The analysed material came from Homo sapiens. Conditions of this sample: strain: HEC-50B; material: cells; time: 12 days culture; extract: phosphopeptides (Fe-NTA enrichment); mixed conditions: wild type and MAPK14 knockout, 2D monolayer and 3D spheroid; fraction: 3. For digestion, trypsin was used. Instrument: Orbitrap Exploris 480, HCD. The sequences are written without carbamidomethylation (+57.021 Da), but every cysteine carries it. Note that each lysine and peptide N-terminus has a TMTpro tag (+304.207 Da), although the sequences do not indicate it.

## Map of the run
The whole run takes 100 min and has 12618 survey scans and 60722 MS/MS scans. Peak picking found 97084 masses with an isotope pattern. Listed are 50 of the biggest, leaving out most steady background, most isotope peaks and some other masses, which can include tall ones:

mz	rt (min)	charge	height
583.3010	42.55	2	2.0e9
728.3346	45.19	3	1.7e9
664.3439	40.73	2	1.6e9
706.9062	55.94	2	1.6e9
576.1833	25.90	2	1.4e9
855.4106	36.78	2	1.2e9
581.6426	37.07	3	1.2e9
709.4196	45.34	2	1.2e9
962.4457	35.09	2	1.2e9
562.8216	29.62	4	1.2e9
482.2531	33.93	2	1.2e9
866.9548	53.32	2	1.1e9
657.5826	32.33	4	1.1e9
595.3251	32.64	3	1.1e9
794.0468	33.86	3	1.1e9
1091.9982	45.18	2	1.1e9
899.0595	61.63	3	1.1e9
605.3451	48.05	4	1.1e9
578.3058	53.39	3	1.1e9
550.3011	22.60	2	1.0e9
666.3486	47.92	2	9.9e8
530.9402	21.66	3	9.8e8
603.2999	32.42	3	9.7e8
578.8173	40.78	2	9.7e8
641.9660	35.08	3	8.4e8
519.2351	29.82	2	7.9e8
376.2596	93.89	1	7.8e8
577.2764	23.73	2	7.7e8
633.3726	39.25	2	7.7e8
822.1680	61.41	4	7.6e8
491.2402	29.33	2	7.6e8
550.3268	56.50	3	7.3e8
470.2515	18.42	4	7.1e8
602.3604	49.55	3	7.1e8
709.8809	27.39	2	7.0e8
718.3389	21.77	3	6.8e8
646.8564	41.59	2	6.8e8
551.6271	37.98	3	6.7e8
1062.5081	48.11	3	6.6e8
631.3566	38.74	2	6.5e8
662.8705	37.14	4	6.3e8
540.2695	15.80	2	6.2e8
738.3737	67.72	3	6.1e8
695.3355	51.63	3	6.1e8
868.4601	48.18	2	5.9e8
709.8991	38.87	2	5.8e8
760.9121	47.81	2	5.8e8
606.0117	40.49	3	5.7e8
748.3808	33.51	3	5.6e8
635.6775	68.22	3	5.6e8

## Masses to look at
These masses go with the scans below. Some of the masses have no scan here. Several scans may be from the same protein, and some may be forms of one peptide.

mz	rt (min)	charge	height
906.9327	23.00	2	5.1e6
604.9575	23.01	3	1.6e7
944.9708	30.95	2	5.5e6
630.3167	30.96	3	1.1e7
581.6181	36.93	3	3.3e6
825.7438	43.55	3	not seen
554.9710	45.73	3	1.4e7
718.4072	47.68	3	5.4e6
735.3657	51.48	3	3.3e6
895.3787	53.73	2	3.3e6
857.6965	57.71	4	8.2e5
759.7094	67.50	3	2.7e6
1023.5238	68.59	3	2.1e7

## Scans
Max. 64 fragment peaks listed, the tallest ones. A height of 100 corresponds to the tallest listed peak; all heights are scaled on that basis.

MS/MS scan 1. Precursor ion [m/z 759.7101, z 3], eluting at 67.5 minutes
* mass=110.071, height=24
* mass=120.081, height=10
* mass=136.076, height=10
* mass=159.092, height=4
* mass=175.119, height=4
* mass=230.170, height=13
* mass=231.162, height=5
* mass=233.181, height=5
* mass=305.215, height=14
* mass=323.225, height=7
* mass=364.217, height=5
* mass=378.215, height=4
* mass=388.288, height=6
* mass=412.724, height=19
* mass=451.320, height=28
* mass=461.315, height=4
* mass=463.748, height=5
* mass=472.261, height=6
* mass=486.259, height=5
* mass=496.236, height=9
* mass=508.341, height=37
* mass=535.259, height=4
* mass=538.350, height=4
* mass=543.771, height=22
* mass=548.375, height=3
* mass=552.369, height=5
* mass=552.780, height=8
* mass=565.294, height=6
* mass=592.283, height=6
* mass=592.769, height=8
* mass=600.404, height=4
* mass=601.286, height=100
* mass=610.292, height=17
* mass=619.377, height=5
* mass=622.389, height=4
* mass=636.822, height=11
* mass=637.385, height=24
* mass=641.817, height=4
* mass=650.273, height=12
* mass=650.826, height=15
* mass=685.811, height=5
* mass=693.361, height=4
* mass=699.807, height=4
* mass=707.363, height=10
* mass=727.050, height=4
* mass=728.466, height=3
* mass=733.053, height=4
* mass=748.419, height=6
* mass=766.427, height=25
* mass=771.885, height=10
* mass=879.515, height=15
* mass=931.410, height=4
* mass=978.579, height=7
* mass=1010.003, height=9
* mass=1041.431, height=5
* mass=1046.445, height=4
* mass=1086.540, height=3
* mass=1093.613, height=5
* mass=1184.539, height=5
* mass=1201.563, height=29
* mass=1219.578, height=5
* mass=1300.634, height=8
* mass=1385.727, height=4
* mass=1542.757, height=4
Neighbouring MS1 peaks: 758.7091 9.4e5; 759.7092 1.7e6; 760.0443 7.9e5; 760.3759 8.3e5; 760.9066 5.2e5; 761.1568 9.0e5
Best hit: RMYS[+79.9663]FDDVLEEGK [0.99]
Protein: LIM domain only protein 7 (LMO7, Q8WWI1)
Explained peaks:
601.286,b7-H3PO4 2+
508.341,y2
1201.563,b7-H3PO4
451.320,y1
766.427,y4
637.385,y3
543.771,b6-H3PO4 2+
412.724,b4-H3PO4 2+
879.515,y5
650.826,b8-H3PO4 2+
305.215,intact tag
650.273,b7 2+
707.363,b9-H3PO4 2+
120.081,immonium F
136.076,immonium Y
771.885,b10-H3PO4 2+
1300.634,b8-H3PO4
978.579,y6
748.419,y4-H2O
486.259,b5-H3PO4 2+
619.377,y3-H2O
231.162,b1 2+
1093.613,y7
727.050,p-H3PO4 3+
378.215,b3 2+
1542.757,b10-H3PO4
699.807,b8 2+
461.315,b1
1086.540,b6-H3PO4

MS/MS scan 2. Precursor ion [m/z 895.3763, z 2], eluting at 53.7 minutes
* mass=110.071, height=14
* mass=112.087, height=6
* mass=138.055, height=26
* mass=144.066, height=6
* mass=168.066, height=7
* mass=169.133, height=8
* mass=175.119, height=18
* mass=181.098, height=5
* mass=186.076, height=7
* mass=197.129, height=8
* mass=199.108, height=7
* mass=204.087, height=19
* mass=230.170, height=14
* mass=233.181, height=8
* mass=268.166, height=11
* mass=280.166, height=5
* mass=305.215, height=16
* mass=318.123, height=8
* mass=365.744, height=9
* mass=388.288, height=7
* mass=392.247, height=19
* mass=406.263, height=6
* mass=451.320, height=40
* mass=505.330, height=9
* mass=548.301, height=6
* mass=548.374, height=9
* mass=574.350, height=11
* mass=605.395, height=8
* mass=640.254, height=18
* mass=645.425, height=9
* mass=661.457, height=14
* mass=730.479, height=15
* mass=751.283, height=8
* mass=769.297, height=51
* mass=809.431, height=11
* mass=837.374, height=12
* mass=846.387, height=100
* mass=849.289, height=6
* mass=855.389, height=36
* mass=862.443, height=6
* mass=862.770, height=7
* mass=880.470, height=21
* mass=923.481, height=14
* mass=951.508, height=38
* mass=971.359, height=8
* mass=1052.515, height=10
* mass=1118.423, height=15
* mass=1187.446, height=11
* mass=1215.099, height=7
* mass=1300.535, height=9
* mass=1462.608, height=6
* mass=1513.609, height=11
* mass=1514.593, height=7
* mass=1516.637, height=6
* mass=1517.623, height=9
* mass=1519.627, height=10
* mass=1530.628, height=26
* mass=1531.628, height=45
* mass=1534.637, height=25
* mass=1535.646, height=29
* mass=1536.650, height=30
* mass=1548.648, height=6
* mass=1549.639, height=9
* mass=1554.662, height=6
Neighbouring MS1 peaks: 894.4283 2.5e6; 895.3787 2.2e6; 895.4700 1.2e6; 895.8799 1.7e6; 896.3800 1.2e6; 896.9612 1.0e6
Best hit: SLS[+79.9663]FSDEMSSCR [0.99]
Protein: Protein FAM53B (FAM53B, Q14153)
Explained peaks:
846.387,p-H3PO4 2+
769.297,y6
392.247,b1
640.254,y5
175.119,y1
305.215,intact tag
1118.423,y9
923.481,b6-H3PO4
1187.446,y10-H3PO4
574.350,b3-H3PO4
1052.515,b7-H3PO4
1300.535,y11-H3PO4
505.330,b2
971.359,y8
318.123,y2-NH3
751.283,y6-H2O
112.087,immonium R-NH3

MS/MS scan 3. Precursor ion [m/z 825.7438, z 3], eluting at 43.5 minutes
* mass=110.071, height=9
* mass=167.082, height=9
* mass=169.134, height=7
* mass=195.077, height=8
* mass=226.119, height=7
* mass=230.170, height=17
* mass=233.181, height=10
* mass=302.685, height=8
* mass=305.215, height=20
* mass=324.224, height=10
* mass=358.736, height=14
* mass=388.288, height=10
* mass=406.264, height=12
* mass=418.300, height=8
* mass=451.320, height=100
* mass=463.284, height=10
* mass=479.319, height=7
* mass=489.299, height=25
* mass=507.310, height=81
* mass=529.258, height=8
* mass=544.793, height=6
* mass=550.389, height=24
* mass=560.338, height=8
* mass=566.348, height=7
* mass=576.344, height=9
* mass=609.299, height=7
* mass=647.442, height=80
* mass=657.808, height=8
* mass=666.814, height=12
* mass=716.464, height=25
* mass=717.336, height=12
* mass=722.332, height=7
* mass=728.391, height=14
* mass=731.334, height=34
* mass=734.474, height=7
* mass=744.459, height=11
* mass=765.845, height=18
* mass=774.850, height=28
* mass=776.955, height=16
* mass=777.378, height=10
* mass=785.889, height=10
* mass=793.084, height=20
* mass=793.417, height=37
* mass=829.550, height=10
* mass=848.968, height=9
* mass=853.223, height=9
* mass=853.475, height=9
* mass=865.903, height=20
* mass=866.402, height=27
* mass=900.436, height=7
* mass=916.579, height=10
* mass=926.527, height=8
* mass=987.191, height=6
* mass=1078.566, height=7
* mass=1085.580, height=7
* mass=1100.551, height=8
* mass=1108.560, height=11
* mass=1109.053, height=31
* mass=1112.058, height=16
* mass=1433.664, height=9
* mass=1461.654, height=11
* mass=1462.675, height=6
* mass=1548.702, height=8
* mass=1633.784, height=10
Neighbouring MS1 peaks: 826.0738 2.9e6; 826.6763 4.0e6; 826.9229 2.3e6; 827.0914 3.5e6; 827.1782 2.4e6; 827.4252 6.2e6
Best hit: RDYTGCSTSESLS[+79.9663]PVK [0.98]
Protein: Myelin protein zero-like protein 1 (MPZL1, O95297)
Explained peaks:
451.320,y1
647.442,y3
793.417,p-H3PO4 3+ isotope
731.334,b10 2+
774.850,b11 2+
866.402,b13-H3PO4 2+ isotope
716.464,y4-H3PO4
550.389,y2
865.903,b13-H3PO4 2+
793.084,p-H3PO4 3+
305.215,intact tag
765.845,b11-H2O 2+
358.736,y4-H3PO4 2+
666.814,b9 2+
1461.654,b10
324.224,y3 2+
916.579,y6-H3PO4
829.550,y5-H3PO4
576.344,b2
1433.664,a10
529.258,b6 2+
1548.702,b11
657.808,b9-H2O 2+
722.332,b10-H2O 2+

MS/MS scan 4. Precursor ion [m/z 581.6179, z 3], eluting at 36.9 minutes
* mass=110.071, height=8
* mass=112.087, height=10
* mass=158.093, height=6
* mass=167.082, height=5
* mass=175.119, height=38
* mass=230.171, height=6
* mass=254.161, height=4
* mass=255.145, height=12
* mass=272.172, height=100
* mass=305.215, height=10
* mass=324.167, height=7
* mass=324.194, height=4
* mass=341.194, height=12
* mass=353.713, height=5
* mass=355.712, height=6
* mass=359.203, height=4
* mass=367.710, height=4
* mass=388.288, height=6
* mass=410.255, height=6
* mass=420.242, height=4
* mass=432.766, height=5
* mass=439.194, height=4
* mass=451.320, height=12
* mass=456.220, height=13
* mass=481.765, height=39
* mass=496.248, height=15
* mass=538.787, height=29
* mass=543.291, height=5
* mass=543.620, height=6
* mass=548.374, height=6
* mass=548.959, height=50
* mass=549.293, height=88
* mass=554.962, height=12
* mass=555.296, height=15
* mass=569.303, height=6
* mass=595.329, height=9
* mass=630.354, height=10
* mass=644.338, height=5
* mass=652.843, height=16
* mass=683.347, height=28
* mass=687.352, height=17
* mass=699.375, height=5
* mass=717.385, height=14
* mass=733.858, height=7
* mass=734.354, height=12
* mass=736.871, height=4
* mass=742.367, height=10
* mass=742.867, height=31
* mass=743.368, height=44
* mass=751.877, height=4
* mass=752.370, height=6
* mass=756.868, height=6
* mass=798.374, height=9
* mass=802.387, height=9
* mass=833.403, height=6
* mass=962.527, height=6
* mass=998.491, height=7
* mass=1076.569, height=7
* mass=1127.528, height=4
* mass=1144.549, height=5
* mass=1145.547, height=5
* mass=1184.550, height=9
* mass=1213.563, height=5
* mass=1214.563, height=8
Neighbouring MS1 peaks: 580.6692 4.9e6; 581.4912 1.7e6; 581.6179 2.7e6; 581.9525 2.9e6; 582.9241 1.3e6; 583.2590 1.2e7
Best hit: RGESLDNLDS[+79.9663]PR [0.99]
Protein: LIM domain only protein 7 (LMO7, Q8WWI1)
Explained peaks:
272.172,y2
549.293,p-H3PO4 3+ isotope
548.959,p-H3PO4 3+
481.765,b6 2+
175.119,y1
538.787,b7 2+
683.347,y6-H3PO4
687.352,b10-H3PO4 2+
652.843,b9 2+
717.385,b4-NH3
456.220,y4-H3PO4
341.194,y3-H3PO4
255.145,y2-NH3
305.215,intact tag
630.354,b3-NH3
112.087,immonium R-NH3
1184.550,y11-H3PO4
798.374,y7-H3PO4
595.329,b8 2+
1076.569,b7
998.491,y9-H3PO4
962.527,b6
569.303,y5-H3PO4
158.093,y1-NH3
367.710,b4 2+
1127.528,y10-H3PO4
324.194,b3 2+
254.161,y2-H2O

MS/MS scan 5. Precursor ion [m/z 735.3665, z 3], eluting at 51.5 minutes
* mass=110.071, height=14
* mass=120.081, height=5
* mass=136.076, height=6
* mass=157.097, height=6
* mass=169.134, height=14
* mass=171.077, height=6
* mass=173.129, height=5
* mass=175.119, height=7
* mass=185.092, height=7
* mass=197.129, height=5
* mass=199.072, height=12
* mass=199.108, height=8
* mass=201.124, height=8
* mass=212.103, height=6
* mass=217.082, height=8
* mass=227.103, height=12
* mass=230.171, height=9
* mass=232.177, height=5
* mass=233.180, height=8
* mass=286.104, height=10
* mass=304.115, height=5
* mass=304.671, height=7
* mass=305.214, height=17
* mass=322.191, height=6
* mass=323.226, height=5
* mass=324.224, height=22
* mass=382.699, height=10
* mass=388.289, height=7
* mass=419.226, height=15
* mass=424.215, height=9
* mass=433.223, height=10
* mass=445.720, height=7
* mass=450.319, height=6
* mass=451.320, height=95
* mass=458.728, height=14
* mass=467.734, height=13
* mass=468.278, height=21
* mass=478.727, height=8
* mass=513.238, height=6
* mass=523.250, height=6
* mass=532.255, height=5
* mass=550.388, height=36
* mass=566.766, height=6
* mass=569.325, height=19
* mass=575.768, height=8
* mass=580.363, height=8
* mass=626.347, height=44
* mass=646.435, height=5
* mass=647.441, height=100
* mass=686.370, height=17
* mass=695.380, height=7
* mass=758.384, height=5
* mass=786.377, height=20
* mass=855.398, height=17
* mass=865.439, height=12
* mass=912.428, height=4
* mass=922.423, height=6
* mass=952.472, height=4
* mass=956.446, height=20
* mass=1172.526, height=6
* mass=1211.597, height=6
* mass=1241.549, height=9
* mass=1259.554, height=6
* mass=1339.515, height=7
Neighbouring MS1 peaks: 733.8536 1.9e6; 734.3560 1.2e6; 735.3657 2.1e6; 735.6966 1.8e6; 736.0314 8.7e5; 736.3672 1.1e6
Relative to scan 3, this peptide measures about 271.13 Da lighter. The peaks in common include that scan's y1, y2, y3 and y3 2+.
Best hit: YTGCS[+79.9663]TSESLSPVK [0.70]; alternatively YTGCST[+79.9663]SESLSPVK [0.10]; alternatively YTGCSTSESLS[+79.9663]PVK [0.10]
Too few site-determining ions to place the modification firmly.
Protein: Myelin protein zero-like protein 1 (MPZL1, O95297)
Explained peaks (first sequence):
647.441,y3
451.320,y1
626.347,b3
550.388,y2
324.224,y3 2+
468.278,b1
786.377,b4
956.446,b6-H3PO4
569.325,b2
855.398,b5-H3PO4
305.214,intact tag
169.134,internal PV-CO
199.072,internal SE-H2O
286.104,internal SES-H2O
201.124,internal SL
217.082,internal SE
1339.515,b9-H2O
185.092,internal SP
136.076,immonium Y
157.097,internal SP-CO
1172.526,b8-H3PO4
1259.554,b9-H3PO4
173.129,internal SL-CO
197.129,internal PV
304.115,internal SES
758.384,a4

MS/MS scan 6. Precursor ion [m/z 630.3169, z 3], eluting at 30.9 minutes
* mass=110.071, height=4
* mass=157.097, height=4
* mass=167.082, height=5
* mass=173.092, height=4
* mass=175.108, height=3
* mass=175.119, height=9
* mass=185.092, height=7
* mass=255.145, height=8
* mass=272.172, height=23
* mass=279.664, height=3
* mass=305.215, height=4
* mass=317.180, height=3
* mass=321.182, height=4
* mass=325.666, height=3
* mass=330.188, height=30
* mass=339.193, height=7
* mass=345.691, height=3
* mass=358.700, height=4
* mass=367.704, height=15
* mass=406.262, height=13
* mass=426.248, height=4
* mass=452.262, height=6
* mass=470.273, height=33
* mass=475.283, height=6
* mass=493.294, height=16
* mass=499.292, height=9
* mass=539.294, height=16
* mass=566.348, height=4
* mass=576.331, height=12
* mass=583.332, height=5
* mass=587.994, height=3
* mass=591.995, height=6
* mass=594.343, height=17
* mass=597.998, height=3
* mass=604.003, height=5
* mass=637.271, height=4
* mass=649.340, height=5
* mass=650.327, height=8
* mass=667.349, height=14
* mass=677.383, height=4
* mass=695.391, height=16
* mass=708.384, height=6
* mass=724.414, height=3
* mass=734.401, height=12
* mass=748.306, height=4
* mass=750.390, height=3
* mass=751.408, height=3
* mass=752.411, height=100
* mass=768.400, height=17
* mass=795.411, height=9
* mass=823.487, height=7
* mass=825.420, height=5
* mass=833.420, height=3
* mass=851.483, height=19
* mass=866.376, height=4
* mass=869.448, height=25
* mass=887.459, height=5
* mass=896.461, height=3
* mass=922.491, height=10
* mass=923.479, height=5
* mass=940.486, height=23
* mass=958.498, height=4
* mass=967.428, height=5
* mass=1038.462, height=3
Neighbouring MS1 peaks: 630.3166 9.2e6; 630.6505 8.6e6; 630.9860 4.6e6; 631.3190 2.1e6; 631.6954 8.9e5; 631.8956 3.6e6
Best hit: TSTTGVATTQS[+79.9663]PTPR [0.90]; alternatively TSTTGVATTQSPT[+79.9663]PR [0.05]
Too few site-determining ions to place the modification firmly.
Protein: LIM domain only protein 7 (LMO7, Q8WWI1)
Explained peaks (first sequence):
752.411,b5
470.273,y4
869.448,y8-H3PO4
272.172,y2
940.486,y9-H3PO4
851.483,b6
768.400,y7-H3PO4
594.343,b3
539.294,y5-H3PO4
493.294,b2
695.391,b4
667.349,y6-H3PO4
406.262,b1
734.401,b5-H2O
576.331,b3-H2O
175.119,y1
255.145,y2-NH3
823.487,a6
452.262,y4-H2O
475.283,b2-H2O
967.428,y8
866.376,y7
677.383,b4-H2O
637.271,y5
305.215,intact tag
157.097,internal GV
748.306,y6-NH3
173.092,internal AT
566.348,a3
1038.462,y9
724.414,a5

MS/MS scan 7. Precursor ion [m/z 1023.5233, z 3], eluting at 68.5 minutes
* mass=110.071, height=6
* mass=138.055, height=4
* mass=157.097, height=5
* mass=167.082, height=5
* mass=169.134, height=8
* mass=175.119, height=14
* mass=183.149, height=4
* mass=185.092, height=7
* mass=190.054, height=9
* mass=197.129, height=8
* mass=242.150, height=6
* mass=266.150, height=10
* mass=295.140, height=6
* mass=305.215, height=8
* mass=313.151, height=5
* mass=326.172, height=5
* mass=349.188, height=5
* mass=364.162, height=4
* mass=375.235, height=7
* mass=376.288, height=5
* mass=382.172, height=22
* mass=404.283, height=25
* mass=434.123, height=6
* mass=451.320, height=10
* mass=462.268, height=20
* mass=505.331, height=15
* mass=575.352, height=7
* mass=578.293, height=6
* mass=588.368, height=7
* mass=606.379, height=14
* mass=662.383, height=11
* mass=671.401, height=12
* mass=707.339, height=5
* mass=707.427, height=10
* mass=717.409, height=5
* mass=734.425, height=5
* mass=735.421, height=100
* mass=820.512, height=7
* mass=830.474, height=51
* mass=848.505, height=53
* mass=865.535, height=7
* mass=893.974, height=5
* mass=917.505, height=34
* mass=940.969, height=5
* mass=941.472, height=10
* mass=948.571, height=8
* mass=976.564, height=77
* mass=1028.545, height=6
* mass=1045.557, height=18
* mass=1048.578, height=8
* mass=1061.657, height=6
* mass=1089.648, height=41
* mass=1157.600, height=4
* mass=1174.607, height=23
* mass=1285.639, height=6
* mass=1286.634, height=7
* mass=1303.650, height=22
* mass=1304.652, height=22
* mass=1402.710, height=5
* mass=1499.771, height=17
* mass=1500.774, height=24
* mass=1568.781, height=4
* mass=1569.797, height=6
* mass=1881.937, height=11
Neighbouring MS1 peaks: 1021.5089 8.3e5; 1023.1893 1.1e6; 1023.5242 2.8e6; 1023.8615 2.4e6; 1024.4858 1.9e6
Best hit: VTTEIQLPSQS[+79.9663]PVEEQSPASLSSLR selected as M+1 [0.75]; alternatively VTTEIQLPS[+79.9663]QSPVEEQSPASLSSLR selected as M+1 [0.25]
Too few site-determining ions to place the modification firmly.
Protein: LIM domain only protein 7 (LMO7, Q8WWI1)
Explained peaks (first sequence):
735.421,b4
976.564,b6
848.505,b5
830.474,y8
1089.648,b7
917.505,y9
404.283,b1
1500.774,y14 isotope
1174.607,y11
1304.652,y12 isotope
1303.650,y12
462.268,y4
1045.557,y10
1499.771,y14
505.331,b2
606.379,b3
175.119,y1
662.383,y6
941.472,y18-H3PO4 2+ isotope
707.427,a4
305.215,intact tag
169.134,internal PV-CO
197.129,internal PV
948.571,a6
375.235,y3
820.512,a5
575.352,y5
1286.634,y12-NH3
185.092,internal PS
588.368,b3-H2O
1028.545,y10-NH3
242.150,internal IQ
1569.797,b11 isotope
1285.639,y12-H2O
1061.657,a7
295.140,internal PSQ-H2O
376.288,a1
717.409,b4-H2O
1402.710,y13
167.082,internal PS-H2O
157.097,internal PS-CO
313.151,internal PSQ
326.172,internal PVE
940.969,y18-H3PO4 2+
1568.781,b11

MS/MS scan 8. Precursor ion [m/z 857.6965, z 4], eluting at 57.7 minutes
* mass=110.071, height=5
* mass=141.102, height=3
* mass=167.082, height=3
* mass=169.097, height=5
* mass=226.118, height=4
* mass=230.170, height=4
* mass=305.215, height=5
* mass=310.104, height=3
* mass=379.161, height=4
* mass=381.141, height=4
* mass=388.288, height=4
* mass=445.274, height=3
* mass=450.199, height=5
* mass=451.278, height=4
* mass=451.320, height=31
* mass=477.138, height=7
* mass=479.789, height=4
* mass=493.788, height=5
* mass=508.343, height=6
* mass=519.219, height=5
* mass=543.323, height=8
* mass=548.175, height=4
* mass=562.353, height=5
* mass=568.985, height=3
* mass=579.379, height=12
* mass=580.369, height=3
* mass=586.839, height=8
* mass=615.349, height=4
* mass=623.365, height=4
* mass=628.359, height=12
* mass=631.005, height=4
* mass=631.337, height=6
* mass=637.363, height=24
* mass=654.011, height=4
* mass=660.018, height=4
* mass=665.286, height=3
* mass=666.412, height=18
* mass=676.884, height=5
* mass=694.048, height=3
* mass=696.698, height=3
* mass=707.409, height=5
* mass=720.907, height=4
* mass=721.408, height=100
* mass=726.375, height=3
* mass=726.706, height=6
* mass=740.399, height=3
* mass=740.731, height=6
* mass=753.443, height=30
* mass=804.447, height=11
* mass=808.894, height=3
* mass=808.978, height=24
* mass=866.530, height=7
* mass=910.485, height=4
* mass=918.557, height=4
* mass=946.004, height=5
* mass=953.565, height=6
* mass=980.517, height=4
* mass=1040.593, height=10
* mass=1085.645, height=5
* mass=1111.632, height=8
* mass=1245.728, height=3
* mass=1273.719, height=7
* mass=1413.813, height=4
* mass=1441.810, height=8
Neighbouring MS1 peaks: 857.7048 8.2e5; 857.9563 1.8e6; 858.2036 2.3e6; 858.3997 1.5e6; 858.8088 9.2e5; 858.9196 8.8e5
Best hit: RTPNNVVSTPAPS[+79.9663]PDASQLASSLSSQK [0.99]
Protein: LIM domain only protein 7 (LMO7, Q8WWI1)
Explained peaks:
721.408,b11 2+
451.320,y1
753.443,y4
637.363,b9 2+
666.412,y3
628.359,b9-H2O 2+
579.379,y2
804.447,b13-H3PO4 2+
1040.593,y7
1441.810,b11
543.323,b7 2+
1111.632,y8
586.839,b8 2+
866.530,y5
1273.719,b9
477.138,internal PS[+79.9663]PD
953.565,y6
169.097,internal PA
676.884,y10 2+
946.004,b16-H3PO4 2+
1085.645,b7
493.788,b6 2+
305.215,intact tag
548.175,internal PS[+79.9663]PDA
910.485,b15-H3PO4 2+
980.517,y17-H3PO4 2+
1413.813,a11
141.102,internal PA-CO
1245.728,a9

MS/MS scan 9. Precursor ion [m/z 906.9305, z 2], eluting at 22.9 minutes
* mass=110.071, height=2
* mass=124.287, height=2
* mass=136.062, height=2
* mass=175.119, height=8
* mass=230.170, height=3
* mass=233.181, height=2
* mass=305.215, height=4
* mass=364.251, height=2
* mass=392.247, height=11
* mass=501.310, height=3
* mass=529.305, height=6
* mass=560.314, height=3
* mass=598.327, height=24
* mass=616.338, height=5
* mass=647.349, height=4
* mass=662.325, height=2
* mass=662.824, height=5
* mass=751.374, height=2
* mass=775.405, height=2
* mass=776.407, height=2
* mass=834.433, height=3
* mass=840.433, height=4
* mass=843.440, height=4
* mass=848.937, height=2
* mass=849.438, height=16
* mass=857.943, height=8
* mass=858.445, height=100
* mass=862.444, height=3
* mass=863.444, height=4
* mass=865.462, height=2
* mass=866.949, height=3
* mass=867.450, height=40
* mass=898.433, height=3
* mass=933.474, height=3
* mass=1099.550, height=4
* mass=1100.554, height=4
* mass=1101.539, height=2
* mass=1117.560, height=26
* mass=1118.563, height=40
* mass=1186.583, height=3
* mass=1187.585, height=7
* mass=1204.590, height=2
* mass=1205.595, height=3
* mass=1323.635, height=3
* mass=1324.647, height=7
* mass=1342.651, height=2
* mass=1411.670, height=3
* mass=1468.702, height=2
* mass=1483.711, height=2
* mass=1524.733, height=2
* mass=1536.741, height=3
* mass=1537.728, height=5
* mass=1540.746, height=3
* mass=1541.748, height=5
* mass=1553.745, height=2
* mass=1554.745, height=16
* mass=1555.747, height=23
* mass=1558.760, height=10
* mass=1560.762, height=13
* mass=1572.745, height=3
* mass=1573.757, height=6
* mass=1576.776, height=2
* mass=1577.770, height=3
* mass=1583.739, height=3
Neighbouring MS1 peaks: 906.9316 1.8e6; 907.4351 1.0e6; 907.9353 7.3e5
Best hit: SHS[+79.9663]PSASQSGSQLR [0.95]
Protein: LIM domain only protein 7 (LMO7, Q8WWI1)
Explained peaks:
1117.560,y11
598.327,b3-H3PO4
392.247,b1
175.119,y1
857.943,p-H3PO4 2+
529.305,b2
305.215,intact tag
1100.554,y11-H2O isotope
647.349,y6
1099.550,y11-H2O
933.474,y9
862.444,y8
1323.635,y13-H3PO4
1186.583,y12-H3PO4
501.310,a2
560.314,y5
110.071,immonium H
775.405,y7
662.325,y13-H3PO4 2+
364.251,a1

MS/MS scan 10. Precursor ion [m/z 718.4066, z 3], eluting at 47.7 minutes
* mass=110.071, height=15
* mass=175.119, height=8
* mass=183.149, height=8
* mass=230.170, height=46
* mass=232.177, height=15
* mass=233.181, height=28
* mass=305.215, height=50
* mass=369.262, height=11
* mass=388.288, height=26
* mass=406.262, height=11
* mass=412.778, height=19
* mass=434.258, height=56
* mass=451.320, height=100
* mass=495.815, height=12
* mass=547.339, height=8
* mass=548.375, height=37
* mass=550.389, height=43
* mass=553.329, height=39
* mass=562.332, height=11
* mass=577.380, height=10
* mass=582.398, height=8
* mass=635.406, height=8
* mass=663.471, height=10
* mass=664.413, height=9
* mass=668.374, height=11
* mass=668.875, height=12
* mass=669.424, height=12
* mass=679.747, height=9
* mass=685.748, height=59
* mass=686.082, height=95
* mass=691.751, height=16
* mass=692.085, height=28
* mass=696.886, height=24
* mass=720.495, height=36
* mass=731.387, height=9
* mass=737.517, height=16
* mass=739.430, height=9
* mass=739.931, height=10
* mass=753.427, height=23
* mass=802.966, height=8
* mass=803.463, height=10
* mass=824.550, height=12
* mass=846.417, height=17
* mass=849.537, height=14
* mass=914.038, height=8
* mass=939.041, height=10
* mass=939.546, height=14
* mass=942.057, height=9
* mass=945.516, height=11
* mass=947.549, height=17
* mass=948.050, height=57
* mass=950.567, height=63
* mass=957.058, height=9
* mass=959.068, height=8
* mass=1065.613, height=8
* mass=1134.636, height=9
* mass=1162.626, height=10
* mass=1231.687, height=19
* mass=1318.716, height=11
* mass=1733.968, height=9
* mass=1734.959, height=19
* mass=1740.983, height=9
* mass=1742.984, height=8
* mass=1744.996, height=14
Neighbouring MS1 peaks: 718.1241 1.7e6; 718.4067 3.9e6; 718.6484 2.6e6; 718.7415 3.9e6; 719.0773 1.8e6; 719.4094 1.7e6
Best hit: KSPS[+79.9663]DTEGLVK [0.99]
Protein: Myelin protein zero-like protein 1 (MPZL1, O95297)
Explained peaks:
451.320,y1
686.082,p-H3PO4 3+ isotope
685.748,p-H3PO4 3+
305.215,intact tag
550.389,y2
553.329,b5-H3PO4 2+
720.495,y4
696.886,b8-H3PO4 2+
753.427,b9-H3PO4 2+
1231.687,y9-H3PO4
412.778,b2 2+
737.517,b1
849.537,y5
495.815,b4-H3PO4 2+
824.550,b2
668.875,b7-H3PO4 2+ isotope
1318.716,y10-H3PO4
668.374,b7-H3PO4 2+
369.262,b1 2+
803.463,b10-H3PO4 2+ isotope
663.471,y3
1134.636,y8-H3PO4
802.966,b10-H3PO4 2+
1065.613,y7

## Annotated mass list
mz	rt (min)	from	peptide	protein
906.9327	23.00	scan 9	SHS[+79.9663]PSASQSGSQLR	LMO7
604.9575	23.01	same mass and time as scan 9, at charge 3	SHS[+79.9663]PSASQSGSQLR	LMO7
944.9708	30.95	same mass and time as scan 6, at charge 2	TSTTGVATTQS[+79.9663]PTPR (site uncertain)	LMO7
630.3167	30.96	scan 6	TSTTGVATTQS[+79.9663]PTPR (site uncertain)	LMO7
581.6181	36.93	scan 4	RGESLDNLDS[+79.9663]PR	LMO7
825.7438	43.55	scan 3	RDYTGCSTSESLS[+79.9663]PVK	MPZL1
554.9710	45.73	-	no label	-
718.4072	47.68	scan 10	KSPS[+79.9663]DTEGLVK	MPZL1
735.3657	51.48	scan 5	YTGCS[+79.9663]TSESLSPVK (site uncertain)	MPZL1
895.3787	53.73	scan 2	SLS[+79.9663]FSDEMSSCR	FAM53B
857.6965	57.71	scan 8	RTPNNVVSTPAPS[+79.9663]PDASQLASSLSSQK	LMO7
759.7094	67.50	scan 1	RMYS[+79.9663]FDDVLEEGK	LMO7
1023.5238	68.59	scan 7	VTTEIQLPSQS[+79.9663]PVEEQSPASLSSLR selected as M+1 (site uncertain)	LMO7

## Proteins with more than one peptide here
- Scans 1, 4, 6, 7, 8 and 9: 6 peptides of LIM domain only protein 7 (LMO7, Q8WWI1). These scans cover residues 802-814, 857-881, 948-974, 1507-1518 and 1576-1604 of its 1683 residues.
- Scans 3, 5 and 10: 3 peptides of Myelin protein zero-like protein 1 (MPZL1, O95297). These scans cover residues 198-213 and 218-228 of its 269 residues.